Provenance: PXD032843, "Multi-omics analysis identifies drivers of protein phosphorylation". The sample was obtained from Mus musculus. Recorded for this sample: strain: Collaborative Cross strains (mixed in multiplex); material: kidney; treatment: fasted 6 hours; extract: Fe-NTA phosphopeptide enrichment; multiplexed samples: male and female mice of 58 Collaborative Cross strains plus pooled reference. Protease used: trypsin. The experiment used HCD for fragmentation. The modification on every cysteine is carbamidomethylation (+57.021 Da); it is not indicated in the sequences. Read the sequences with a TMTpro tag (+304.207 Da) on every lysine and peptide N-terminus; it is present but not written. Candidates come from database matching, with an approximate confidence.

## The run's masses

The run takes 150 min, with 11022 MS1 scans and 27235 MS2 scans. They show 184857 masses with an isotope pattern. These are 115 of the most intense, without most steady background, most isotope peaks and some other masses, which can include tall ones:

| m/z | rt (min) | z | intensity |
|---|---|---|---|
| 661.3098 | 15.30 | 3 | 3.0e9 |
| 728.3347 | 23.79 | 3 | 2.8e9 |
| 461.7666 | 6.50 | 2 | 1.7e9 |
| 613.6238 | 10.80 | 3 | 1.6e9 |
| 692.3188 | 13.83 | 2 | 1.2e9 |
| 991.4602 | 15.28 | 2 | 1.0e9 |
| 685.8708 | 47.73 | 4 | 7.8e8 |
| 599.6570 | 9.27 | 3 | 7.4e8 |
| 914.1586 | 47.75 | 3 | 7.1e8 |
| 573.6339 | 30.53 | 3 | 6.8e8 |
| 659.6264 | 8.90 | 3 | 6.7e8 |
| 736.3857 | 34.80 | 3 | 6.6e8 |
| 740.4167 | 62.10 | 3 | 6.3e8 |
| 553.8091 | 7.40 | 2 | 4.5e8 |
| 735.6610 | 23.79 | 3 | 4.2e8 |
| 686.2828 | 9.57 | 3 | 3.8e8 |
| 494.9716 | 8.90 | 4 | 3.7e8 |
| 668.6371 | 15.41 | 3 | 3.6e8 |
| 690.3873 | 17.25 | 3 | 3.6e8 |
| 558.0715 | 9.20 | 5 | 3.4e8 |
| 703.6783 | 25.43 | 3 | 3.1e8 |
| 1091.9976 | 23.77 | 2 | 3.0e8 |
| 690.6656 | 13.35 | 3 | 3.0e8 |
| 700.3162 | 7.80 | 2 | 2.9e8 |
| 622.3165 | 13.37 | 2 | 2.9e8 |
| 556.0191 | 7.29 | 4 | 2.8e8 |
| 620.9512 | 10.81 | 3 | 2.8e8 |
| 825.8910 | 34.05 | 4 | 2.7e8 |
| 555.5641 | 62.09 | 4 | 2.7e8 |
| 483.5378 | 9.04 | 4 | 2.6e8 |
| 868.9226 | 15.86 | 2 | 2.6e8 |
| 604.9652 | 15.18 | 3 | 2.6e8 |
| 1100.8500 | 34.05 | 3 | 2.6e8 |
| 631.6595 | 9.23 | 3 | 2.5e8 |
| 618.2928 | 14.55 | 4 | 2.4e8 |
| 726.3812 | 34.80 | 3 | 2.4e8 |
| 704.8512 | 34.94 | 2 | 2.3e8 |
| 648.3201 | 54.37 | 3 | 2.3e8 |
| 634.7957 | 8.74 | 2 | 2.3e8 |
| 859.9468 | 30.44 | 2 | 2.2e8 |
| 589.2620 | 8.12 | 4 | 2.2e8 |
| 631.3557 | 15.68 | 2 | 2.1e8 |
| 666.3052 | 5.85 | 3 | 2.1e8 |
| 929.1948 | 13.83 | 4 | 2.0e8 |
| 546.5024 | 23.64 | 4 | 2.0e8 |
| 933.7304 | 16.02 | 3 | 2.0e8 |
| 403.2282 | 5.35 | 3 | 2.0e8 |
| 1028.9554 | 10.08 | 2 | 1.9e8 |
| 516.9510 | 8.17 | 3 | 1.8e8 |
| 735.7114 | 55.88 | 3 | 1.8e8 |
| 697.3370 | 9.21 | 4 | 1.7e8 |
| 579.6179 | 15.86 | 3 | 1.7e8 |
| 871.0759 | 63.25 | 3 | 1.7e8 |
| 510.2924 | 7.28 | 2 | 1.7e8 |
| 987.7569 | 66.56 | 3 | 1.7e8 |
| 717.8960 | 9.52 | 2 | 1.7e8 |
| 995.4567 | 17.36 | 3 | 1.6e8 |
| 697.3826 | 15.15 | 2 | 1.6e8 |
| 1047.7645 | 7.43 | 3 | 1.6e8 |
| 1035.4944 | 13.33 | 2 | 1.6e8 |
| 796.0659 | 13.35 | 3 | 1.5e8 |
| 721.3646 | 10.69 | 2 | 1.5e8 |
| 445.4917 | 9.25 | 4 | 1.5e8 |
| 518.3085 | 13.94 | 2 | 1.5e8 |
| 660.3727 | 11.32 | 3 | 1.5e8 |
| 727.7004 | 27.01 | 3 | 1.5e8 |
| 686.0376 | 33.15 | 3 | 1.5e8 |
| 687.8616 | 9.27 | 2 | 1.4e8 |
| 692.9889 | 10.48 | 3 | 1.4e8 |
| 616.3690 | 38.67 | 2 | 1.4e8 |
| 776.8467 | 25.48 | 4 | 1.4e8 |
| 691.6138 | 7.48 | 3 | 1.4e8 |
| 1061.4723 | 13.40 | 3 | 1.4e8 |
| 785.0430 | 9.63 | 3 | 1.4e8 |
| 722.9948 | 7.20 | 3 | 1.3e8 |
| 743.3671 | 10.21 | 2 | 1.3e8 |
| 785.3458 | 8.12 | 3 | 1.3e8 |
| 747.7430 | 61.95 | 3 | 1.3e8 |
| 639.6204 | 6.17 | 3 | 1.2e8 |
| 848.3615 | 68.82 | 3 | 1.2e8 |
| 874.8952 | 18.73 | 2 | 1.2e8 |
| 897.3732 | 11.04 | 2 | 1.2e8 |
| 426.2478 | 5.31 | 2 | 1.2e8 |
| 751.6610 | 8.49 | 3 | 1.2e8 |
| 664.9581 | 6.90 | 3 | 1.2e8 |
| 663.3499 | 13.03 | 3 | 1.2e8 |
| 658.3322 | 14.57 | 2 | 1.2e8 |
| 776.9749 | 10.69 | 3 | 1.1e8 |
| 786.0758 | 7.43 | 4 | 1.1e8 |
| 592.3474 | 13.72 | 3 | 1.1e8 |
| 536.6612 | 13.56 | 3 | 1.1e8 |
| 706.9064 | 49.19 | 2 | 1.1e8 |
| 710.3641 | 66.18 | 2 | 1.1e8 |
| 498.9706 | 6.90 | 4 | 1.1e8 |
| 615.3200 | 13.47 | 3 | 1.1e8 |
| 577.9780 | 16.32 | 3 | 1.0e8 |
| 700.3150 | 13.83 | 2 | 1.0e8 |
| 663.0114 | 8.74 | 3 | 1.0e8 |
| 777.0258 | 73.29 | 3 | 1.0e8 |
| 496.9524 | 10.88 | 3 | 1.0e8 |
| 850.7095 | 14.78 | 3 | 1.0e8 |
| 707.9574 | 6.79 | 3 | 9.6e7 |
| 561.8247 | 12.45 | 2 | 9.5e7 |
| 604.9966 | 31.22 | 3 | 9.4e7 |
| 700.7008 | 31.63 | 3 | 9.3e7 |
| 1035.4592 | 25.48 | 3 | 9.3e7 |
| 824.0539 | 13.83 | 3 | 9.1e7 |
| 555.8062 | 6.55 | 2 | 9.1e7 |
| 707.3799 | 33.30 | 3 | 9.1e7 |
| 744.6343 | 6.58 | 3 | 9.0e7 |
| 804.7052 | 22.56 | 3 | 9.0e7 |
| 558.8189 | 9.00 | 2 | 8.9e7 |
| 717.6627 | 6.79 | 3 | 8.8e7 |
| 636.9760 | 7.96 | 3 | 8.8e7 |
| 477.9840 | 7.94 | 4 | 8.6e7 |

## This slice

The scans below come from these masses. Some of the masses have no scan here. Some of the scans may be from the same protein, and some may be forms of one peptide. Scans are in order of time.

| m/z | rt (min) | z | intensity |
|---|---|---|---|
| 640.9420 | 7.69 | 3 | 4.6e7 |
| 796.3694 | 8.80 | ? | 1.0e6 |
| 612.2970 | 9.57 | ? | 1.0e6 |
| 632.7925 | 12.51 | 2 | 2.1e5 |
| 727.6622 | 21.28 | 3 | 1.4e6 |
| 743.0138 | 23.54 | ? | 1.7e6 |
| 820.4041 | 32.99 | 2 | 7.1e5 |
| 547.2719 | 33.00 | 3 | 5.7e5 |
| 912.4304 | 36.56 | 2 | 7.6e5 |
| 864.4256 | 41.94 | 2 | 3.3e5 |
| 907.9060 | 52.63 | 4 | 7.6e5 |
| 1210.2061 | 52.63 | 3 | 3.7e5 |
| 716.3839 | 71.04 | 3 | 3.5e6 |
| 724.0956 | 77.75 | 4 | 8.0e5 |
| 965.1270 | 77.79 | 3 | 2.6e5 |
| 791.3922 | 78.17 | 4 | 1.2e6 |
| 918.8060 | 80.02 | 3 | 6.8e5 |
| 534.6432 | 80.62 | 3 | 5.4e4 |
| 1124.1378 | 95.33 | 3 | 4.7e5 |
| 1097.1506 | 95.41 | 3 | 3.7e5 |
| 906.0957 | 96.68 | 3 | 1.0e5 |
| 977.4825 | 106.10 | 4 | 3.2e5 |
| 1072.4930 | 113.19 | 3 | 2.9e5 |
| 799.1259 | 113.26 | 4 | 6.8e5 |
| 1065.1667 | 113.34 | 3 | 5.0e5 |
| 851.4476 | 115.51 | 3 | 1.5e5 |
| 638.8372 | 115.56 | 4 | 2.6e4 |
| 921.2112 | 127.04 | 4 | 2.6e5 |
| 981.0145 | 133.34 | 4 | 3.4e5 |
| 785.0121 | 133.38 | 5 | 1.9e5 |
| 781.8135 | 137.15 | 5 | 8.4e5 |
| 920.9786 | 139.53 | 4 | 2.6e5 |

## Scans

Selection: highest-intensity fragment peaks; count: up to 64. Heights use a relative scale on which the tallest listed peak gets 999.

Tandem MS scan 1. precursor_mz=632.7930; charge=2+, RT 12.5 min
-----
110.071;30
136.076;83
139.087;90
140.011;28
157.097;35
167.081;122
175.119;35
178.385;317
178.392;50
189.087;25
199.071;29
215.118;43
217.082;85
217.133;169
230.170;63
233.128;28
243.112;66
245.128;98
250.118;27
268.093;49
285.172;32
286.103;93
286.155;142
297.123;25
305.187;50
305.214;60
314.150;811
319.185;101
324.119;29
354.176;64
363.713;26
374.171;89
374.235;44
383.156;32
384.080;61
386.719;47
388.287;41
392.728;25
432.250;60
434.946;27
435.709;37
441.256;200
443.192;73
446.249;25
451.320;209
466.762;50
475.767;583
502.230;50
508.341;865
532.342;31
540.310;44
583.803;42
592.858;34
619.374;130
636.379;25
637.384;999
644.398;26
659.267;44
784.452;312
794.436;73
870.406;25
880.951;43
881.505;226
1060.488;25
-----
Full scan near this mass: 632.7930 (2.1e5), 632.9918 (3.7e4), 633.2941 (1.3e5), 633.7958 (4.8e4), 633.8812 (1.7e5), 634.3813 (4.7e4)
Peptide call: unassigned

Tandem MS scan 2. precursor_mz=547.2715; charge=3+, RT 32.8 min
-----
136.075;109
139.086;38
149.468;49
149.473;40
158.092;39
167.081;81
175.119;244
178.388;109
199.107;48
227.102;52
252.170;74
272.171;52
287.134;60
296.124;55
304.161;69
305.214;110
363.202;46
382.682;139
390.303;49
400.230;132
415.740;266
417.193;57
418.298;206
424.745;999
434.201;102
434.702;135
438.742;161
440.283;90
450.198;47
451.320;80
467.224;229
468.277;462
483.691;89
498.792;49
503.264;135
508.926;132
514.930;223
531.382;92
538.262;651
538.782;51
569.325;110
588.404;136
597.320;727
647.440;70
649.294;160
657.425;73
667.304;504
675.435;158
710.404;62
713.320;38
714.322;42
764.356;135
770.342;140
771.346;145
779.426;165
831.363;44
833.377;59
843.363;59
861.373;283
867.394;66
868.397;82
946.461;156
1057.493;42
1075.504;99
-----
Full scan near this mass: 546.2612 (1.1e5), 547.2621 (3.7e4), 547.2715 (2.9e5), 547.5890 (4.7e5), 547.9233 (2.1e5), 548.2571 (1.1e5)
Peptide call: LLGSPGS[+79.9663]EDGAPR
P(correct): 95%
Annotation:
- y1-NH3, 158.092
- y1, 175.119
- y2, 272.171
- whole tag, 305.214
- a1, 390.303
- y4, 400.230
- b1, 418.298
- y9-H3PO4++, 434.201
- b2, 531.382
- b3, 588.404
- a4, 647.440
- b4-H2O, 657.425
- b4, 675.435
- y7-H3PO4, 713.320
- y8-H3PO4, 770.342
- y9-H3PO4, 867.394

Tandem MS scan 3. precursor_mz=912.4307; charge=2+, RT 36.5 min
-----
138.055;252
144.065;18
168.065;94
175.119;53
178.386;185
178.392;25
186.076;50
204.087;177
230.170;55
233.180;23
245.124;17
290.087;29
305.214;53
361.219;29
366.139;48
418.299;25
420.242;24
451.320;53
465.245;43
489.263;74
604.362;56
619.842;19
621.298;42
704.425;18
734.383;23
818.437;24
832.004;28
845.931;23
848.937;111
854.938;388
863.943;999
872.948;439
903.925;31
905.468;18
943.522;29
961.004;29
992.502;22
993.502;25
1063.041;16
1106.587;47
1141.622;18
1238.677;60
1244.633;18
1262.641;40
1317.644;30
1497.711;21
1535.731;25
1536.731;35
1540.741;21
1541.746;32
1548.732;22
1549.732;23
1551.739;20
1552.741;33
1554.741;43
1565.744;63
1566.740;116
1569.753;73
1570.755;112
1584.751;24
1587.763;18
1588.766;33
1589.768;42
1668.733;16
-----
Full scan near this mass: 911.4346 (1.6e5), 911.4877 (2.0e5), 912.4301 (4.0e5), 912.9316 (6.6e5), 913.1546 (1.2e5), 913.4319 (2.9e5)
Peptide call: CSS[+79.9663]LSSLSQEVSR
P(correct): 60%
Lower-ranked matches: CS[+79.9663]SLSSLSQEVSR (prob. 30%)
The site of the modification is ambiguous.
Annotation (best match):
- y1, 175.119
- y2-NH3, 245.124
- whole tag, 305.214
- y3, 361.219
- b1, 465.245
- b3-H3PO4, 621.298
- b4-H3PO4, 734.383
- y7, 818.437
- y8, 905.468
- y9, 992.502
- y9 13C, 993.502

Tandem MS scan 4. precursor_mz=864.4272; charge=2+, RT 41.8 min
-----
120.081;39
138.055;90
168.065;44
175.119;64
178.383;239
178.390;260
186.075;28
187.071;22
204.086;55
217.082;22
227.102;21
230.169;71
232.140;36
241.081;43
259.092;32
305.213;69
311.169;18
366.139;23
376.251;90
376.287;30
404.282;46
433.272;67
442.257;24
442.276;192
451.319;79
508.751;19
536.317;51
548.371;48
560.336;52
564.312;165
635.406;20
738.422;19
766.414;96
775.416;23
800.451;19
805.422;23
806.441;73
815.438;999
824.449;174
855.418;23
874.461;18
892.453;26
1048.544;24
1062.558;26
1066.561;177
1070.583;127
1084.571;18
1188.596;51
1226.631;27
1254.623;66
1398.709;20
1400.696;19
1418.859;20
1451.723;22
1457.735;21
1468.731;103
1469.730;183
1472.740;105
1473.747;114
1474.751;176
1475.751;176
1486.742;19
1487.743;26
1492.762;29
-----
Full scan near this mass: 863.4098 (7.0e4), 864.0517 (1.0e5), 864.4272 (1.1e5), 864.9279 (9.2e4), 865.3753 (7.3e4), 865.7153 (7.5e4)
Peptide call: AGMPGSSGLGS[+79.9663]PLGR
P(correct): 99%
Annotation:
- y1, 175.119
- y2, 232.140
- whole tag, 305.213
- b1, 376.251
- b2, 433.272
- y4, 442.276
- a3, 536.317
- b3, 564.312
- y8-H3PO4, 738.422
- b6, 805.422
- prec-H3PO4++, 815.438
- prec-H2O++, 855.418
- b7, 892.453
- b9, 1062.558
- y12-H3PO4, 1066.561
- b11-H3PO4, 1188.596
- y14-H3PO4, 1254.623

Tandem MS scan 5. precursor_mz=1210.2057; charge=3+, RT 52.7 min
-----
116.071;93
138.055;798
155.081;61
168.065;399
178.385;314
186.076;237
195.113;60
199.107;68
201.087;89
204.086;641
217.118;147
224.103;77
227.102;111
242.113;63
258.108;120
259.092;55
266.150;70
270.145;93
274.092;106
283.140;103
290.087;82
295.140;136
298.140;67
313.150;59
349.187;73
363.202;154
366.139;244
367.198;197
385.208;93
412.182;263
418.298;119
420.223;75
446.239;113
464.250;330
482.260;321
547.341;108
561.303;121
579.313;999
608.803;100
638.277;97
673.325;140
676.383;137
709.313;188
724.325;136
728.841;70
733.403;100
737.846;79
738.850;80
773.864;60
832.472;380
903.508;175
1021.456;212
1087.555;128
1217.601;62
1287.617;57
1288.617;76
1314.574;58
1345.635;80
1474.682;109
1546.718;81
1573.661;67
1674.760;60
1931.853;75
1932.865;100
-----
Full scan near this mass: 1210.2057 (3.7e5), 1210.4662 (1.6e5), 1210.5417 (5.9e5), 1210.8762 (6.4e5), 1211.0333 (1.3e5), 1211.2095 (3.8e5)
Peptide call: LEEGVAS[+79.9663]DEEEAEGAEPGSAPGQEPEAPPPATP
P(correct): 99%
Annotation:
- y1, 116.071
- y2-H2O, 199.107
- y2, 217.118
- int PGS-H2O, 224.103
- int PGS, 242.113
- int AEG, 258.108
- int APP, 266.150
- y3-H2O, 270.145
- int PGQ, 283.140
- int AEP, 298.140
- int PGSA, 313.150
- int APPP, 363.202
- y4-H2O, 367.198
- y4, 385.208
- int PGQE, 412.182
- b1, 418.298
- y5-H2O, 464.250
- y5, 482.260
- b2, 547.341
- y6-H2O, 561.303
- y6, 579.313
- int PGQEPE, 638.277
- b3, 676.383
- b4, 733.403
- b5, 832.472
- b6, 903.508
- b8-H3PO4, 1087.555
- y13, 1287.617
- y13 13C, 1288.617
- b9, 1314.574
- b10-H3PO4, 1345.635
- b11-H3PO4, 1474.682
- b13-H3PO4, 1674.760
- b16-H3PO4, 1931.853
- b16-H3PO4 13C, 1932.865

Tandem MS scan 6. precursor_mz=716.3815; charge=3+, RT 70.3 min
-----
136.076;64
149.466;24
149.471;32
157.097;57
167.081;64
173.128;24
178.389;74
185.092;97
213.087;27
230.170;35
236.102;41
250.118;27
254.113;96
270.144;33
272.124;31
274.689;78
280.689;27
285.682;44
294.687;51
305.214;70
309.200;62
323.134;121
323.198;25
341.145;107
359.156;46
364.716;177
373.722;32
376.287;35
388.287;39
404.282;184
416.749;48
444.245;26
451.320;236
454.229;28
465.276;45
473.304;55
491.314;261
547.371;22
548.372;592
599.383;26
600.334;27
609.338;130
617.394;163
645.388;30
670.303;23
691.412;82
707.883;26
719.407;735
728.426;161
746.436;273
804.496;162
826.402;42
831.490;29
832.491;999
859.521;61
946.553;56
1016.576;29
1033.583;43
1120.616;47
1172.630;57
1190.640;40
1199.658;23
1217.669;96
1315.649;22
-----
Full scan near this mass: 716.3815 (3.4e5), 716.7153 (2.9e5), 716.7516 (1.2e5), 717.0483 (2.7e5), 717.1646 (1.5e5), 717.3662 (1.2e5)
Peptide call: VSPMLPSSSLES[+79.9663]PK
P(correct): 99%
Annotation:
- int SP-CO, 157.097
- int SP-H2O, 167.081
- int SP, 185.092
- int PSS-H2O, 254.113
- int PSS, 272.124
- y2++, 274.689
- whole tag, 305.214
- y3-H3PO4++, 309.200
- int PSSS, 359.156
- y4-H3PO4++, 373.722
- a1, 376.287
- b1, 404.282
- y1, 451.320
- b2-H2O, 473.304
- b2, 491.314
- y2, 548.372
- y9-H3PO4++, 609.338
- y3-H3PO4, 617.394
- a4, 691.412
- b4, 719.407
- y4-H3PO4, 746.436
- a5, 804.496
- y4-H2O, 826.402
- b5, 832.491
- y5-H3PO4, 859.521
- y6-H3PO4, 946.553
- b7, 1016.576
- y7-H3PO4, 1033.583
- y8-H3PO4, 1120.616
- b9-H2O, 1172.630
- b9, 1190.640
- y9-H3PO4, 1217.669
- y9, 1315.649

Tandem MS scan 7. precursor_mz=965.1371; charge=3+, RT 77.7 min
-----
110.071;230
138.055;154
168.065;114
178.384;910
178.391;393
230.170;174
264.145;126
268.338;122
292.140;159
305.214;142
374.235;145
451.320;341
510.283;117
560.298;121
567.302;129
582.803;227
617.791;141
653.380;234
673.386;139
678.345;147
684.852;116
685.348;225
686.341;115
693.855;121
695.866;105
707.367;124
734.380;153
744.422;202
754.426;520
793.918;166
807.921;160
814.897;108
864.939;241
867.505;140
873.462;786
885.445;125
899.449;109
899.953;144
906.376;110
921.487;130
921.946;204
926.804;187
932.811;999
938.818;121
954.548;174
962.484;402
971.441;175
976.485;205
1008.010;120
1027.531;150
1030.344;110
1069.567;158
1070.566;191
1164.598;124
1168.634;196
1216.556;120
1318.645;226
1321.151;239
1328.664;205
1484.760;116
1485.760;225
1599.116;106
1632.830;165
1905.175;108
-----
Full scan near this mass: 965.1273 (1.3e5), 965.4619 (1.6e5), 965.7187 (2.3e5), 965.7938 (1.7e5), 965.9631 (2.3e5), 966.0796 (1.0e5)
Peptide call: S[+79.9663]ELGAEPGHFGVCVDSLTSDK
P(correct): 99%
Annotation:
- imm H, 110.071
- int PGH, 292.140
- whole tag, 305.214
- y1, 451.320
- b9-H3PO4++, 582.803
- y3, 653.380
- b4-H3PO4, 673.386
- b11-H3PO4++, 684.852
- a3, 686.341
- b12-H3PO4++, 734.380
- b5-H3PO4, 744.422
- y4, 754.426
- y5, 867.505
- b6-H3PO4, 873.462
- y6, 954.548
- b6, 971.441
- b8-H3PO4, 1027.531
- y7, 1069.567
- y7 13C, 1070.566
- b9-H3PO4, 1164.598
- y8, 1168.634
- y9, 1328.664
- y11, 1484.760

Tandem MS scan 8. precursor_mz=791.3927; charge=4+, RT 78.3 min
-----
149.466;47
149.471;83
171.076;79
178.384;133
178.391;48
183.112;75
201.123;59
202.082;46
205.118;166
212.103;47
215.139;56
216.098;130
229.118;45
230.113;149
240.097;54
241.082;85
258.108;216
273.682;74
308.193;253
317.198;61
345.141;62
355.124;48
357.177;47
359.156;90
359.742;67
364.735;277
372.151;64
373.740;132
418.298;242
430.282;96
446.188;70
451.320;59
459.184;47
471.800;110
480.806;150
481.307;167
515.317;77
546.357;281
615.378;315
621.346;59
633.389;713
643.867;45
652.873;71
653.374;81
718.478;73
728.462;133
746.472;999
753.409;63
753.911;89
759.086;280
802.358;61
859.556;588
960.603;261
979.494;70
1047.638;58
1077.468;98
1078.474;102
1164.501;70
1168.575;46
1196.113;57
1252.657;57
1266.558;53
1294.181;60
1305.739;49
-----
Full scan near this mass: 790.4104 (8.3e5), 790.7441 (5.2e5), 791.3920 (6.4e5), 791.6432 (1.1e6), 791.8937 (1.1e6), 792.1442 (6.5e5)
Peptide call: LQSLLTSQENSSTTS[+79.9663]PARNSLTQEVS
P(correct): 35%
Lower-ranked matches: LQSLLTSQENSSTTSPARNS[+79.9663]LTQEVS (prob. 20%); LQSLLTSQENSSTTSPARNSLT[+79.9663]QEVS (prob. 15%); LQSLLTSQENSS[+79.9663]TTSPARNSLTQEVS (prob. 5%)
The site of the modification is ambiguous.
Annotation (best match):
- int SL-H2O, 183.112
- int SL, 201.123
- int NS, 202.082
- y2, 205.118
- int TQ-H2O, 212.103
- int LT, 215.139
- int QS, 216.098
- int EV, 229.118
- int TQ, 230.113
- int QE-H2O, 240.097
- int QE, 258.108
- int SQE, 345.141
- int QEV, 357.177
- int TQE, 359.156
- int QEN, 372.151
- b1, 418.298
- int TSQE, 446.188
- int SQEN, 459.184
- b2, 546.357
- b3-H2O, 615.378
- b3, 633.389
- a4, 718.478
- b4-H2O, 728.462
- b4, 746.472
- b5, 859.556
- b6, 960.603
- b7, 1047.638

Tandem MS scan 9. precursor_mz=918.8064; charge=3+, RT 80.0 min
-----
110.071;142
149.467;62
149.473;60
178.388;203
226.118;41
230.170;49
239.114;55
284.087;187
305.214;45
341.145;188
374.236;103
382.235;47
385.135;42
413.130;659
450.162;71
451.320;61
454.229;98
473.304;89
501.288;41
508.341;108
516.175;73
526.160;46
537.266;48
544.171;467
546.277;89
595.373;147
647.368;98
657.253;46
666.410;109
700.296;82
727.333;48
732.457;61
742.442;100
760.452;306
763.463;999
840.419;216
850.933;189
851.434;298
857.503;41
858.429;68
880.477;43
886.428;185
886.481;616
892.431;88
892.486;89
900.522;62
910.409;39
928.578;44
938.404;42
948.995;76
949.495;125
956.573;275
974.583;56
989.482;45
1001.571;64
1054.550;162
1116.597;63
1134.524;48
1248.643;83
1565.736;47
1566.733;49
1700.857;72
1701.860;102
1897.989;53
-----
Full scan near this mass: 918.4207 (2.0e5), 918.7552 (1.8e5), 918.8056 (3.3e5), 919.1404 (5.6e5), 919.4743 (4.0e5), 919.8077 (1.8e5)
Peptide call: S[+79.9663]VSSIPVPQDIMDTHPASGK
P(correct): 80%
Lower-ranked matches: SVS[+79.9663]SIPVPQDIMDTHPASGK (prob. 20%)
The site of the modification is ambiguous.
Annotation (best match):
- imm H, 110.071
- int PQ, 226.118
- int TH, 239.114
- whole tag, 305.214
- int PQD, 341.145
- y5++, 382.235
- y1, 451.320
- int PQDI, 454.229
- b2-H3PO4, 473.304
- y7++, 501.288
- y2, 508.341
- int PVPQD, 537.266
- y3, 595.373
- b4-H3PO4, 647.368
- y4, 666.410
- int PQDIMD, 700.296
- b4-H2O, 727.333
- b5-H3PO4, 760.452
- y5, 763.463
- b5-H2O, 840.419
- y13++, 850.933
- y13++ 13C, 851.434
- b6-H3PO4, 857.503
- b5, 858.429
- y6, 900.522
- y15++, 948.995
- y15++ 13C, 949.495
- b7-H3PO4, 956.573
- y7, 1001.571
- b7, 1054.550
- y8, 1116.597
- y13, 1700.857
- y13 13C, 1701.860

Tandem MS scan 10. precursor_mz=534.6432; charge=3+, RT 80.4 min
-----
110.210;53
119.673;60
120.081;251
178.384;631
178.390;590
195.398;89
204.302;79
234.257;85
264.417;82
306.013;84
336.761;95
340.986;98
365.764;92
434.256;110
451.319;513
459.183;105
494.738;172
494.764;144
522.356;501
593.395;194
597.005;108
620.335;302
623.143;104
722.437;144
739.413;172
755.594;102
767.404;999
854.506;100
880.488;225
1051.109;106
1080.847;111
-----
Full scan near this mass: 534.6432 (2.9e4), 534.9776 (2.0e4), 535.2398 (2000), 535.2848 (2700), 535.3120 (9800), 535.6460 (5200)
Peptide call: EWFLEAAK
P(correct): 98%
Annotation:
- imm F, 120.081
- b1, 434.256
- y1, 451.319
- y2, 522.356
- y3, 593.395
- b2, 620.335
- y4, 722.437
- a3, 739.413
- b3, 767.404
- b4, 880.488

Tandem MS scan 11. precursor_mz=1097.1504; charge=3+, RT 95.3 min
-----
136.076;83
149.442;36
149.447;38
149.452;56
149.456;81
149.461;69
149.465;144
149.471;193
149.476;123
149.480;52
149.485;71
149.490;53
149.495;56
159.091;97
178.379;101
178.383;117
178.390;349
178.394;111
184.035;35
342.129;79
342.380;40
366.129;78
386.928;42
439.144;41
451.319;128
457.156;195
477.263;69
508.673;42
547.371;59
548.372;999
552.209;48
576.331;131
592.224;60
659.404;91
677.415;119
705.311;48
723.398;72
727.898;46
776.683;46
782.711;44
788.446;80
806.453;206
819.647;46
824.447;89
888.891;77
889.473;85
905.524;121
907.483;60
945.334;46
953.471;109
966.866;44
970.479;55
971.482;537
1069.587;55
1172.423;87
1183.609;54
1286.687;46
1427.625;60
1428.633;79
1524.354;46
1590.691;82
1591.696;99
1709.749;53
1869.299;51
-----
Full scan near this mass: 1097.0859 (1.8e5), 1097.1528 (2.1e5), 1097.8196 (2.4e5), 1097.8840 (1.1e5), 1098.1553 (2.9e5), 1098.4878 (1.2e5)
Peptide call: GDVFTM[+15.9949]PEDDYWS[+79.9663]YDYVEEPK
P(correct): 65%
Lower-ranked matches: GDVFTM[+15.9949]PEDDYWSY[+79.9663]DYVEEPK (prob. 25%); GDVFTM[+15.9949]PEDDYWSYDY[+79.9663]VEEPK (prob. 5%)
The site of the modification is ambiguous.
Annotation (best match):
- imm Y, 136.076
- imm W, 159.091
- int PED, 342.129
- y1, 451.319
- int PEDD, 457.156
- b2, 477.263
- y2, 548.372
- b3, 576.331
- y3-H2O, 659.404
- y3, 677.415
- b4, 723.398
- y4-H2O, 788.446
- y4, 806.453
- b5, 824.447
- y5, 905.524
- b6-CH4SO, 907.483
- b6-H2O, 953.471
- b6, 971.482
- y7, 1183.609
- b10, 1427.625
- b10 13C, 1428.633
- b11, 1590.691
- b11 13C, 1591.696

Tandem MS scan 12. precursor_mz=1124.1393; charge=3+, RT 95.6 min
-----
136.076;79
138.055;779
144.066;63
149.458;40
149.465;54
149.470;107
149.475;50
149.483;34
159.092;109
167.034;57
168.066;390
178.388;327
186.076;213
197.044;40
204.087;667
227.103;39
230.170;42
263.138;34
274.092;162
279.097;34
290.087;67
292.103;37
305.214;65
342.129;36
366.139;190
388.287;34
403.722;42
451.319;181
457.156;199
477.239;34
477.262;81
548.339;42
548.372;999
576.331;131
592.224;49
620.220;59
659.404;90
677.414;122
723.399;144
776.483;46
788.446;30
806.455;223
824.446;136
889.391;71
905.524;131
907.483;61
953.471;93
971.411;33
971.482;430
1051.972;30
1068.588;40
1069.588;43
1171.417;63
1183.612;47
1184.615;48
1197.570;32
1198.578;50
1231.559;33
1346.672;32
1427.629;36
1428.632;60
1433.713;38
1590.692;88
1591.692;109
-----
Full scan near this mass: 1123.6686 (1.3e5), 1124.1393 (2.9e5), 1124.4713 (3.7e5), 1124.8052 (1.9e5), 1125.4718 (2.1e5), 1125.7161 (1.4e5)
Peptide call: GDVFTM[+15.9949]PEDDY[+79.9663]WS[+79.9663]YDYVEEPK isolated at M+1
P(correct): 50%
Lower-ranked matches: GDVFTM[+15.9949]PEDDYWS[+79.9663]Y[+79.9663]DYVEEPK isolated at M+1 (prob. 45%)
The site of the modification is ambiguous.
Annotation (best match):
- imm Y, 136.076
- imm W, 159.092
- int PE, 227.103
- int YV, 263.138
- int YD, 279.097
- whole tag, 305.214
- int PED, 342.129
- y1, 451.319
- int PEDD, 457.156
- b2, 477.262
- a3, 548.339
- y2, 548.372
- b3, 576.331
- y3-H2O, 659.404
- y3, 677.414
- b4, 723.399
- y4-H2O, 788.446
- y4, 806.455
- b5, 824.446
- y5, 905.524
- b6-CH4SO, 907.483
- b6-H2O, 953.471
- b6, 971.482
- y6, 1068.588
- y6 13C, 1069.588
- y7, 1183.612
- y7 13C, 1184.615
- b8, 1197.570
- b8 13C, 1198.578
- y8, 1346.672
- b10, 1427.629
- b10 13C, 1428.632

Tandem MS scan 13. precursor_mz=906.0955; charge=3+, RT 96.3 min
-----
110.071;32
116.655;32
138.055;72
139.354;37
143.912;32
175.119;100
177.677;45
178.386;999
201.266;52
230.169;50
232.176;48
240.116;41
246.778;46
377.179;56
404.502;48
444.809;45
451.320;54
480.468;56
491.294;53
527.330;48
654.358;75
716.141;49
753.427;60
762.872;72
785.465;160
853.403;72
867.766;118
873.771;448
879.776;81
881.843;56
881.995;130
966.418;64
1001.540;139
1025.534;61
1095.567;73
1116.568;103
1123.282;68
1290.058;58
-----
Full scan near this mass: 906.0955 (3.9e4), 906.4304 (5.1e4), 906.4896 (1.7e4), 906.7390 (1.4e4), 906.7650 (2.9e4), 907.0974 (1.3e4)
Peptide call: WYVGSQS[+79.9663]PSSHDSEPWTILR
P(correct): 70%
Lower-ranked matches: WYVGSQSPS[+79.9663]SHDSEPWTILR (prob. 5%); WYVGSQSPSS[+79.9663]HDSEPWTILR (prob. 5%); WYVGS[+79.9663]QSPSSHDSEPWTILR (prob. 5%)
The site of the modification is ambiguous.
Annotation (best match):
- imm H, 110.071
- y1, 175.119
- b1, 491.294
- b2, 654.358
- b3, 753.427
- y13++, 762.872
- y6, 785.465
- b14++, 966.418
- y8, 1001.540
- b6, 1025.534
- y9, 1116.568

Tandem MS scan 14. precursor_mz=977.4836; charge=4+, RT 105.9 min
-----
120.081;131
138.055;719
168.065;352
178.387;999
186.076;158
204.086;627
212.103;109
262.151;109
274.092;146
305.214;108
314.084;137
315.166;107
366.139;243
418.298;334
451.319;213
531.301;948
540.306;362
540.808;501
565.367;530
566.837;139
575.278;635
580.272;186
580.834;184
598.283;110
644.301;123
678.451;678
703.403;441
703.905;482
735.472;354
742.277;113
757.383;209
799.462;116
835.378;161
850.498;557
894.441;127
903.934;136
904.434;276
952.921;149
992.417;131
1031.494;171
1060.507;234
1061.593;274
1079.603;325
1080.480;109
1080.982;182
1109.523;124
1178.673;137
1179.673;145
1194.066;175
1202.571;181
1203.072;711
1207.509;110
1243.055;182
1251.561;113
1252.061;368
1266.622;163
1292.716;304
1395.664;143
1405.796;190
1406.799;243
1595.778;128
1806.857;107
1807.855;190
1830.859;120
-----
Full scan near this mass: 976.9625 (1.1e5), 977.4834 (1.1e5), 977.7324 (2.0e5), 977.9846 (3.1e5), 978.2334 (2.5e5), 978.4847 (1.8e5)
Peptide call: LFLGDQTVNLPTSGPGTPDSIEGVSQHLS[+79.9663]PESSR
P(correct): 98%
Annotation:
- imm F, 120.081
- int GPG, 212.103
- y2, 262.151
- whole tag, 305.214
- int TVN, 315.166
- b1, 418.298
- b2, 565.367
- y5, 575.278
- y6-H3PO4, 644.301
- b3, 678.451
- b4, 735.472
- y6, 742.277
- y7-H3PO4, 757.383
- b5, 850.498
- y8-H3PO4, 894.441
- y17-H3PO4++, 903.934
- y17-H3PO4++ 13C, 904.434
- y17++, 952.921
- y8, 992.417
- y20-H3PO4++, 1031.494
- b7-H2O, 1061.593
- b7, 1079.603
- y20++, 1080.480
- y20++ 13C, 1080.982
- y10-H3PO4, 1109.523
- b8, 1178.673
- b8 13C, 1179.673
- y24-H3PO4++, 1202.571
- y10, 1207.509
- y24-NH3++, 1243.055
- y24++, 1251.561
- b9, 1292.716
- b10, 1405.796
- b10 13C, 1406.799
- y17-H3PO4, 1806.857
- y17-H3PO4 13C, 1807.855

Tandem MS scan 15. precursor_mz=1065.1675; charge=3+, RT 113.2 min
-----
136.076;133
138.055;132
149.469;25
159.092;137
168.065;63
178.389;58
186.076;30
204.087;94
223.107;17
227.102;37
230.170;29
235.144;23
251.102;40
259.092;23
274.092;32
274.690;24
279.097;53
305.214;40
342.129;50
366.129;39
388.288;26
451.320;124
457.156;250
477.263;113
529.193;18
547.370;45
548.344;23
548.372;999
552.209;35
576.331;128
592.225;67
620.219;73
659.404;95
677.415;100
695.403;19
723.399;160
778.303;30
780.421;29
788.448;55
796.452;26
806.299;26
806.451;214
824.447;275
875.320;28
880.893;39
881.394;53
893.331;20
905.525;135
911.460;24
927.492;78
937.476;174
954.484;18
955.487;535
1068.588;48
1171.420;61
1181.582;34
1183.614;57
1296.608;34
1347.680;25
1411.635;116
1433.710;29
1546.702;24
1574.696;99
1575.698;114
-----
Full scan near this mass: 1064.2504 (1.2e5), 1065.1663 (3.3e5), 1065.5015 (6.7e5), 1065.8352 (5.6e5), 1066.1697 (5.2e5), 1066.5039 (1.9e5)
Peptide call: GDVFTMPEDDYWSYDYVEEPK
P(correct): 99%
Annotation:
- imm Y, 136.076
- imm W, 159.092
- int SY-CO, 223.107
- int PE, 227.102
- int SY, 251.102
- int EE, 259.092
- y2++, 274.690
- int DY, 279.097
- whole tag, 305.214
- int PED, 342.129
- int SYD, 366.129
- y1, 451.320
- int PEDD, 457.156
- b2, 477.263
- int SYDY, 529.193
- y2, 548.372
- int DYWS, 552.209
- b3, 576.331
- int PEDDY, 620.219
- y3-H2O, 659.404
- y3, 677.415
- a4, 695.403
- b4, 723.399
- y4-H2O, 788.448
- a5, 796.452
- int PEDDYW, 806.299
- y4, 806.451
- b5, 824.447
- y5, 905.525
- a6, 927.492
- b6-H2O, 937.476
- b6, 955.487
- y6, 1068.588
- b8, 1181.582
- y7, 1183.614
- b9, 1296.608
- b10, 1411.635
- y9, 1433.710
- a11, 1546.702
- b11, 1574.696
- b11 13C, 1575.698

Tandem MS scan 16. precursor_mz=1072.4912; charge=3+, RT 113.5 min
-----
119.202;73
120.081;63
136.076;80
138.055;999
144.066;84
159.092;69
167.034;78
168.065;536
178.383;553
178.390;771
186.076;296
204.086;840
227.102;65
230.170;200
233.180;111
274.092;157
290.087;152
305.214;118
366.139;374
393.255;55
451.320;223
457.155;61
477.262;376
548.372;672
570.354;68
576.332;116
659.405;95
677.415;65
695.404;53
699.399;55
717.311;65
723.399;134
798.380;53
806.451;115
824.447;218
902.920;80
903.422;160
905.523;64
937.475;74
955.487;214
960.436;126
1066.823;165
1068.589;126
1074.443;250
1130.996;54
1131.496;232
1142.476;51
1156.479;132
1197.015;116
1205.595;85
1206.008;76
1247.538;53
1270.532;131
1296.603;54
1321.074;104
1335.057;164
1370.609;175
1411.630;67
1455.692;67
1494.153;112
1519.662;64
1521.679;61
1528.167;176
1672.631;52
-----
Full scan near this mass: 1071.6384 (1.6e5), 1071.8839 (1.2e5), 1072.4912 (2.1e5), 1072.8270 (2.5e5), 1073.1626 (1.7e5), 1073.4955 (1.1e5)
Relative to scan 15, the neutral mass is about 21.97 Da heavier. Recurring here: scan 15's b9, b10, y1, y2, y3, y4, y5 and y6. Shifted by that mass: that scan's y7 to 1205.595, y9 to 1455.692.
Peptide call: GDVFTMPEDDYWSYDYVEEPK, carrying a sodium ion in place of a proton (+21.982 Da) at an undetermined site
P(correct): 90%
Annotation:
- imm F, 120.081
- imm Y, 136.076
- imm W, 159.092
- whole tag, 305.214
- y1, 451.320
- int PEDD, 457.155
- b2, 477.262
- y2, 548.372
- b3, 576.332
- y3-H2O, 659.405
- y3, 677.415
- a4, 695.404
- b4, 723.399
- y4, 806.451
- b5, 824.447
- y11++, 902.920
- y11++ 13C, 903.422
- y5, 905.523
- b6-H2O, 937.475
- b6, 955.487
- y12++, 960.436
- prec-NH3+++, 1066.823
- y6, 1068.589
- y15++, 1130.996
- y7, 1205.595
- b9, 1296.603
- b10, 1411.630
- y9, 1455.692

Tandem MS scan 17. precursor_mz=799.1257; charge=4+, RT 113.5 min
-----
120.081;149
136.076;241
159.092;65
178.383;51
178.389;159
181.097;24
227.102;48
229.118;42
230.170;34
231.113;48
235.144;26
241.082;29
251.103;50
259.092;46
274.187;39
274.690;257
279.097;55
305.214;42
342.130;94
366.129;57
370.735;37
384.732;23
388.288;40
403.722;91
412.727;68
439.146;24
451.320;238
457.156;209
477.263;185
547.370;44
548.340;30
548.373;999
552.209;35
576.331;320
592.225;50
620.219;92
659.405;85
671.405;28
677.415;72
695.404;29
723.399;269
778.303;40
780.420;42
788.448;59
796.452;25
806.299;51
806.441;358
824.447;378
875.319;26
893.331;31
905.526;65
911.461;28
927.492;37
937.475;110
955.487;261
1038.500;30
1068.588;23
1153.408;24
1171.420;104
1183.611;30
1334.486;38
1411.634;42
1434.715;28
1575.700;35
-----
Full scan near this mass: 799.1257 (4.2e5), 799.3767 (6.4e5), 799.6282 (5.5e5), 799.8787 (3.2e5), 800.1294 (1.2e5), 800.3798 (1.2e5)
The same neutral mass as scan 15, in a different charge state and at about the same time. Recurring here: that scan's b10, y1, y2, y2++, y3, y5, y6 and y7.
Peptide call: GDVFTMPEDDYWSYDYVEEPK
P(correct): 99%
Annotation:
- imm F, 120.081
- imm Y, 136.076
- imm W, 159.092
- int PE, 227.102
- int VE, 229.118
- int EE-H2O, 241.082
- int SY, 251.103
- int EE, 259.092
- y2++, 274.690
- int DY, 279.097
- whole tag, 305.214
- int PED, 342.130
- int SYD, 366.129
- y1, 451.320
- int PEDD, 457.156
- b2, 477.263
- a3, 548.340
- y2, 548.373
- int DYWS, 552.209
- b3, 576.331
- int PEDDY, 620.219
- y3-H2O, 659.405
- y3, 677.415
- a4, 695.404
- b4, 723.399
- y4-H2O, 788.448
- a5, 796.452
- int PEDDYW, 806.299
- b5, 824.447
- y5, 905.526
- a6, 927.492
- b6-H2O, 937.475
- b6, 955.487
- y6, 1068.588
- y7, 1183.611
- b10, 1411.634

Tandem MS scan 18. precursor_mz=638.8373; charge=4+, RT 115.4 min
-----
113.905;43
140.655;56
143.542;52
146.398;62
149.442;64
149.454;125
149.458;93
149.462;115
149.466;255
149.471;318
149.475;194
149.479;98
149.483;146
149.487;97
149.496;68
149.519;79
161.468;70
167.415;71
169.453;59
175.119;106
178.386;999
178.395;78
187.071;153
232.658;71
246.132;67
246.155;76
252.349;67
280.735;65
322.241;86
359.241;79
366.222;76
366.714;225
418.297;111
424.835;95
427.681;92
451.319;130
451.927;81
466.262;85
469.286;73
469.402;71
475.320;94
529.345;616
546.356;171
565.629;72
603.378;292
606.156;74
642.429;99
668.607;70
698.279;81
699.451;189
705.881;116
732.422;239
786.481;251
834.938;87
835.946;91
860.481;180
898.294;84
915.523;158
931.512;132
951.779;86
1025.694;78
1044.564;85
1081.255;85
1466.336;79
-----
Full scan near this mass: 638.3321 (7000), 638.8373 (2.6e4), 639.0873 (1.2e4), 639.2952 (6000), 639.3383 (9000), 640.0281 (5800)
Peptide call: LGAGEQALS[+79.9663]PSLEESGLGLLAR
P(correct): 80%
Lower-ranked matches: LGAGEQALSPS[+79.9663]LEESGLGLLAR (prob. 20%)
The site of the modification is ambiguous.
Annotation (best match):
- y1, 175.119
- y2, 246.155
- y3, 359.241
- b1, 418.297
- b2, 475.320
- y5, 529.345
- b3, 546.356
- b4, 603.378
- y6, 642.429
- y7, 699.451
- y14-H3PO4++, 705.881
- b5, 732.422
- y8, 786.481
- b6, 860.481
- y9, 915.523
- b7, 931.512

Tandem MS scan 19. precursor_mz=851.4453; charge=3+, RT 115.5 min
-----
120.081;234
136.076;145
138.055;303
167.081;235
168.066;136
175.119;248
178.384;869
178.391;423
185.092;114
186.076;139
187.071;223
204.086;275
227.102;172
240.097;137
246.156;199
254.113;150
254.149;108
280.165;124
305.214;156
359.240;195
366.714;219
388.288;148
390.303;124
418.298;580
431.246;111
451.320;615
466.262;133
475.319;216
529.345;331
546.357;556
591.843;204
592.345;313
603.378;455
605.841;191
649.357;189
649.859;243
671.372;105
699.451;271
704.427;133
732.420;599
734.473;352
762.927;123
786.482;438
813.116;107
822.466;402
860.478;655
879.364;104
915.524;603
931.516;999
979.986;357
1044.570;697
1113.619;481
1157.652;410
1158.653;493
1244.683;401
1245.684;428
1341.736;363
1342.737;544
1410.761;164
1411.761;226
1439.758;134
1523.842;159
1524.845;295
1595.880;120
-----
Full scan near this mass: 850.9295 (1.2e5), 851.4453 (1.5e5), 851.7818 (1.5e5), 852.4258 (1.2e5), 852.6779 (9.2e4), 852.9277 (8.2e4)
Peptide call: LGAGEQALS[+79.9663]PSLEESGLGLLAR
P(correct): 99%
Annotation:
- int PS-H2O, 167.081
- y1, 175.119
- int PS, 185.092
- int GE, 187.071
- y2, 246.156
- whole tag, 305.214
- y3, 359.240
- a1, 390.303
- b1, 418.298
- b2, 475.319
- y5, 529.345
- b3, 546.357
- b4, 603.378
- y13++, 671.372
- y7, 699.451
- a5, 704.427
- b5, 732.420
- y8, 786.482
- b6, 860.478
- y9, 915.524
- b7, 931.516
- b9-H3PO4, 1113.619
- y11, 1157.652
- y11 13C, 1158.653
- y12, 1244.683
- y12 13C, 1245.684
- y13, 1341.736
- y13 13C, 1342.737
- y15-H3PO4, 1523.842

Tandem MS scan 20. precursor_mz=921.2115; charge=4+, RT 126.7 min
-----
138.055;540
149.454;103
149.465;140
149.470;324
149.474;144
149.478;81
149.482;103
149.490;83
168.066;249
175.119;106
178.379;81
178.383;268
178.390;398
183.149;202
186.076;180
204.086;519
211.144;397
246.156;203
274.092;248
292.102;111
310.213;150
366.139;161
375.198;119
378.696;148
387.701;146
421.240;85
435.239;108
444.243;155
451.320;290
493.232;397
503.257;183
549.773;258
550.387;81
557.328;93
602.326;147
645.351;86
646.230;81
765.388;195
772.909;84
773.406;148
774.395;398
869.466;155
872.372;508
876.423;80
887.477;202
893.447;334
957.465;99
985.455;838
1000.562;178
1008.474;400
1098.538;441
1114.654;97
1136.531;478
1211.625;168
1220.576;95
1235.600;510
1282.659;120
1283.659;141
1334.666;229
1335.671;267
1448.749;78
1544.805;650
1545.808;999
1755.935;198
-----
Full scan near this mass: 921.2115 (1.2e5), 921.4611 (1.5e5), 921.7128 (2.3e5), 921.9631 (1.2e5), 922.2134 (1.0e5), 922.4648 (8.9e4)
Peptide call: PSS[+79.9663]SELLLAGSGAEEDPLPLVVQDQYVQEAR
P(correct): 40%
Lower-ranked matches: PS[+79.9663]SSELLLAGSGAEEDPLPLVVQDQYVQEAR (prob. 40%); PSSS[+79.9663]ELLLAGSGAEEDPLPLVVQDQYVQEAR (prob. 15%)
The site of the modification is ambiguous.
Annotation (best match):
- y1, 175.119
- int PL-CO, 183.149
- int PL, 211.144
- y2, 246.156
- int PLV, 310.213
- y3, 375.198
- y4, 503.257
- y5, 602.326
- b4-H3PO4, 645.351
- y6, 765.388
- y13++, 772.909
- y13++ 13C, 773.406
- b5-H3PO4, 774.395
- y15-NH3++, 869.466
- b5, 872.372
- y7-NH3, 876.423
- b6-H3PO4, 887.477
- y7, 893.447
- a6, 957.465
- b6, 985.455
- b7-H3PO4, 1000.562
- y8, 1008.474
- b7, 1098.538
- y9, 1136.531
- b8, 1211.625
- y10, 1235.600
- b9, 1282.659
- b9 13C, 1283.659
- y11, 1334.666
- y11 13C, 1335.671
- y13, 1544.805
- y13 13C, 1545.808

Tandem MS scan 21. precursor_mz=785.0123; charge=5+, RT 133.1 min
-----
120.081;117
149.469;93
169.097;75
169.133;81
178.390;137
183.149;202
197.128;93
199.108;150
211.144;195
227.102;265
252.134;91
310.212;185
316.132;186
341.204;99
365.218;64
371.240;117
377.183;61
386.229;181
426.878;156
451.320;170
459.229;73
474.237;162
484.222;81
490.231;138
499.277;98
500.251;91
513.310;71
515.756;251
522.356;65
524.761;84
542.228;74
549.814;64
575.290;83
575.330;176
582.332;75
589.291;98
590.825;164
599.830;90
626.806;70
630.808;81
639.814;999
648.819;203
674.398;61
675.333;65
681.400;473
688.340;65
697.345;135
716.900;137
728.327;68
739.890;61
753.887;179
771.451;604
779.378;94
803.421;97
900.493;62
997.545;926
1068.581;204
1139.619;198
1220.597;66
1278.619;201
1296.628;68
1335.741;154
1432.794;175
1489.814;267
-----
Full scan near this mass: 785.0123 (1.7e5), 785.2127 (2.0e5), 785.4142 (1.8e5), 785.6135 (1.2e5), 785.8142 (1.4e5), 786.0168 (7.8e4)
Peptide call: HAS[+79.9663]VPATFTPIVVPEPAM[+15.9949]SVGPPVAAPEPVGFPVR
P(correct): 99%
Annotation:
- imm F, 120.081
- int PA, 169.097
- int VP-CO, 169.133
- int PI-CO, 183.149
- int VP, 197.128
- int TP, 199.108
- int PI, 211.144
- int PE, 227.102
- int GPP, 252.134
- int PIV, 310.212
- int PAM[+15.9949], 316.132
- b4-H3PO4++, 341.204
- int PPVA, 365.218
- y3, 371.240
- y7++, 386.229
- b6++, 474.237
- y9++, 499.277
- b2, 513.310
- b7-H2O++, 515.756
- b7++, 524.761
- int PEPAM[+15.9949], 542.228
- y5, 575.330
- b3-H3PO4, 582.332
- b8-H2O++, 589.291
- b9-H3PO4++, 599.830
- b9-H2O++, 639.814
- b9++, 648.819
- y6, 674.398
- b4-H3PO4, 681.400
- b10-H2O++, 688.340
- b10++, 697.345
- y14++, 716.900
- b11++, 753.887
- y7, 771.451
- b4, 779.378
- b12++, 803.421
- y8, 900.493
- y9, 997.545
- y10, 1068.581
- y11, 1139.619
- b9-H2O, 1278.619
- b9, 1296.628
- y13, 1335.741
- y14, 1432.794
- y15, 1489.814

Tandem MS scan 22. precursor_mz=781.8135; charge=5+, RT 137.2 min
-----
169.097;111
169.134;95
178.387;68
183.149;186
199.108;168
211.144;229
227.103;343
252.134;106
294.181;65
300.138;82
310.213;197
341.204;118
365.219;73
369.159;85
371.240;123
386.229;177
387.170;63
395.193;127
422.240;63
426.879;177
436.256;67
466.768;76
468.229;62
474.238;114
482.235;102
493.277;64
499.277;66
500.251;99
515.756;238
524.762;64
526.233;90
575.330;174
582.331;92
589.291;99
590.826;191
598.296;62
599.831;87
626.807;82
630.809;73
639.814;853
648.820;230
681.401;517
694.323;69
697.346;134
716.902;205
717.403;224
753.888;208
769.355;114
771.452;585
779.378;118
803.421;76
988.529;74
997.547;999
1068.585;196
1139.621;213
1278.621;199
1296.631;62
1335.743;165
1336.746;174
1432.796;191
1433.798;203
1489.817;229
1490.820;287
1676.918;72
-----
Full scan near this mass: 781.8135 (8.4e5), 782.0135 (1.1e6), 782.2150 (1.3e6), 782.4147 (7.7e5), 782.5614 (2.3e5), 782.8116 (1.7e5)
Compared with scan 21, this peptide measures about 15.99 Da lighter. Recurring here: that scan's y9, y9++, y10, y11, y13, y14, y14++ and y15.
Peptide call: HAS[+79.9663]VPATFTPIVVPEPAMSVGPPVAAPEPVGFPVR
P(correct): 99%
Annotation:
- int PA, 169.097
- int PI-CO, 183.149
- int TP, 199.108
- int PI, 211.144
- int PE, 227.103
- int GPP, 252.134
- int PPV, 294.181
- int PAM, 300.138
- int PIV, 310.213
- b4-H3PO4++, 341.204
- int PPVA, 365.219
- y3, 371.240
- y7++, 386.229
- int PAMS, 387.170
- int PEPA, 395.193
- int PPVAA, 436.256
- b6++, 474.238
- y9++, 499.277
- b7-H2O++, 515.756
- b7++, 524.762
- int PEPAM, 526.233
- y5, 575.330
- b3-H3PO4, 582.331
- b8-H2O++, 589.291
- b8++, 598.296
- b9-H3PO4++, 599.831
- b9-H2O++, 639.814
- b9++, 648.820
- b4-H3PO4, 681.401
- b10++, 697.346
- y14++, 716.902
- y14++ 13C, 717.403
- b11++, 753.888
- y7, 771.452
- b4, 779.378
- b12++, 803.421
- y9, 997.547
- y10, 1068.585
- y11, 1139.621
- b9-H2O, 1278.621
- b9, 1296.631
- y13, 1335.743
- y13 13C, 1336.746
- y14, 1432.796
- y14 13C, 1433.798
- y15, 1489.817
- y15 13C, 1490.820

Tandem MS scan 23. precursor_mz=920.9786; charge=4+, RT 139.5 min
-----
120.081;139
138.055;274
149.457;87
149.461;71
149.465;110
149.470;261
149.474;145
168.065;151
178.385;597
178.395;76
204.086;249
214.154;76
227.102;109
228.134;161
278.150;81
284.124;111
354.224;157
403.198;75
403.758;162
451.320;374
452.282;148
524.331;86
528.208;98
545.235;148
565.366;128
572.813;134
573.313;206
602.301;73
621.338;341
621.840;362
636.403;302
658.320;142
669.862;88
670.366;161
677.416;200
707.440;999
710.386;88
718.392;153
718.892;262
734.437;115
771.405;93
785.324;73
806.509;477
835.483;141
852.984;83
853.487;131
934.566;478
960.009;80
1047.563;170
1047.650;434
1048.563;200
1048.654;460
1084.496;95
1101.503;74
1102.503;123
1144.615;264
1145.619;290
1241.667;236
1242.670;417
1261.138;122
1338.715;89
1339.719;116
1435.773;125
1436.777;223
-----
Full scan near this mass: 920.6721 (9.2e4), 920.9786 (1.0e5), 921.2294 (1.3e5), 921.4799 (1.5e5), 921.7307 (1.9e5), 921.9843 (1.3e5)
Peptide call: FLAAVQLPEGFNLLCST[+79.9663]PPPPPDTGPEK
P(correct): 55%
Lower-ranked matches: FLAAVQLPEGFNLLCS[+79.9663]TPPPPPDTGPEK (prob. 45%)
The site of the modification is ambiguous.
Annotation (best match):
- imm F, 120.081
- int PE, 227.102
- int VQ, 228.134
- int PEG, 284.124
- y1, 451.320
- b1, 452.282
- int PEGFN, 545.235
- b2, 565.366
- y8++, 572.813
- y9++, 621.338
- y9++ 13C, 621.840
- b3, 636.403
- int PEGFNL, 658.320
- y10++, 669.862
- y3, 677.416
- b4, 707.440
- y11++, 718.392
- y11++ 13C, 718.892
- y4, 734.437
- b5, 806.509
- y5, 835.483
- b6, 934.566
- y7, 1047.563
- b7, 1047.650
- y7 13C, 1048.563
- b7 13C, 1048.654
- y8, 1144.615
- y8 13C, 1145.619
- y9, 1241.667
- y10, 1338.715
- y10 13C, 1339.719
- y11, 1435.773

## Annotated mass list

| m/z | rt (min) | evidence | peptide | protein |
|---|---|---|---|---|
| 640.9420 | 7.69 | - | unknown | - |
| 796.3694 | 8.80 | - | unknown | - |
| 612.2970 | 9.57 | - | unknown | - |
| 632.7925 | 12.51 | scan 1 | unknown | - |
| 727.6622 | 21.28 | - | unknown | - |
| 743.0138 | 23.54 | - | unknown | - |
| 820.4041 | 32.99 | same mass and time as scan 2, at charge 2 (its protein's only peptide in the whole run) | LLGSPGS[+79.9663]EDGAPR | Hsd17b8 (rests on one peptide) |
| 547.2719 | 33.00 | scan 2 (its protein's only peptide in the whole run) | LLGSPGS[+79.9663]EDGAPR | Hsd17b8 (rests on one peptide) |
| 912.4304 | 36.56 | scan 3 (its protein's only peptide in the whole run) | CSS[+79.9663]LSSLSQEVSR (site uncertain) | Sec16a (rests on one peptide) |
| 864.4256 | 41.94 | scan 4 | AGMPGSSGLGS[+79.9663]PLGR | Bltp1 |
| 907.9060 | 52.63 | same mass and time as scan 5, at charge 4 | LEEGVAS[+79.9663]DEEEAEGAEPGSAPGQEPEAPPPATP | Myh14 |
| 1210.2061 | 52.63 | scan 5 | LEEGVAS[+79.9663]DEEEAEGAEPGSAPGQEPEAPPPATP | Myh14 |
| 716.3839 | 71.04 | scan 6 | VSPMLPSSSLES[+79.9663]PK | Myo9b |
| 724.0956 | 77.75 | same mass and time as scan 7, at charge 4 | S[+79.9663]ELGAEPGHFGVCVDSLTSDK | Myo9b |
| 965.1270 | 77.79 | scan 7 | S[+79.9663]ELGAEPGHFGVCVDSLTSDK | Myo9b |
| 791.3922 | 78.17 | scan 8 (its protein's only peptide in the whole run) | LQSLLTSQENSSTTS[+79.9663]PARNSLTQEVS (only a guess) | Cr1l, if the peptide is right (rests on one peptide) |
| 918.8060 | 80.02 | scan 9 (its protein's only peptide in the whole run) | S[+79.9663]VSSIPVPQDIMDTHPASGK (site uncertain) | Atg16l1 (rests on one peptide) |
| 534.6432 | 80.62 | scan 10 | EWFLEAAK | Gpi |
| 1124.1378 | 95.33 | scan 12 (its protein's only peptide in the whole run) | GDVFTM[+15.9949]PEDDY[+79.9663]WS[+79.9663]YDYVEEPK isolated at M+1 (site uncertain) | Vtn (rests on one peptide) |
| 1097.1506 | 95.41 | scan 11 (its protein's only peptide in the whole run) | GDVFTM[+15.9949]PEDDYWS[+79.9663]YDYVEEPK (site uncertain) | Vtn (rests on one peptide) |
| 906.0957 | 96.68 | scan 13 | WYVGSQS[+79.9663]PSSHDSEPWTILR (site uncertain) | Camsap1 |
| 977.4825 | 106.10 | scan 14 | LFLGDQTVNLPTSGPGTPDSIEGVSQHLS[+79.9663]PESSR | Bltp1 |
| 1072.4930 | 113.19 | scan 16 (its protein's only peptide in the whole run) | GDVFTMPEDDYWSYDYVEEPK plus a sodium ion in place of a proton (+21.982 Da), site not determined | Vtn (rests on one peptide) |
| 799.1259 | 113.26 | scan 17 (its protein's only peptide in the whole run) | GDVFTMPEDDYWSYDYVEEPK | Vtn (rests on one peptide) |
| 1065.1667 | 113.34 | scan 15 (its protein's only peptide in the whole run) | GDVFTMPEDDYWSYDYVEEPK | Vtn (rests on one peptide) |
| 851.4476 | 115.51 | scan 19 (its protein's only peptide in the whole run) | LGAGEQALS[+79.9663]PSLEESGLGLLAR | Tnrc18 (rests on one peptide) |
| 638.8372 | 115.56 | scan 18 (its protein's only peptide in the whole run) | LGAGEQALS[+79.9663]PSLEESGLGLLAR (site uncertain) | Tnrc18 (rests on one peptide) |
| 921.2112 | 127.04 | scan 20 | PSS[+79.9663]SELLLAGSGAEEDPLPLVVQDQYVQEAR (site uncertain) | Arhgef17 |
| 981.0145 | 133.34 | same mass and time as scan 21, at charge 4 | HAS[+79.9663]VPATFTPIVVPEPAM[+15.9949]SVGPPVAAPEPVGFPVR | Arhgef17 |
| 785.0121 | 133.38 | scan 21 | HAS[+79.9663]VPATFTPIVVPEPAM[+15.9949]SVGPPVAAPEPVGFPVR | Arhgef17 |
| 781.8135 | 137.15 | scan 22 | HAS[+79.9663]VPATFTPIVVPEPAMSVGPPVAAPEPVGFPVR | Arhgef17 |
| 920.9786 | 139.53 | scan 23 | FLAAVQLPEGFNLLCST[+79.9663]PPPPPDTGPEK (site uncertain) | Arhgef17 |

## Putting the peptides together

- Scans 4 and 14: 2 peptides of Bridge-like lipid transfer protein family member 1 (Bltp1, A2AAE1). These scans cover residues 4114-4128 and 4280-4313 of its 5005 residues.
- Scans 6 and 7: 2 peptides of Unconventional myosin-IXb (Myo9b, Q9QY06). These scans cover residues 1234-1247 and 1647-1667 of its 2114 residues.
- Scans 20, 21, 22 and 23: 3 peptides of Rho guanine nucleotide exchange factor 17 (Arhgef17, Q80U35). These scans cover residues 558-588, 951-985 and 1969-1996 of its 2057 residues.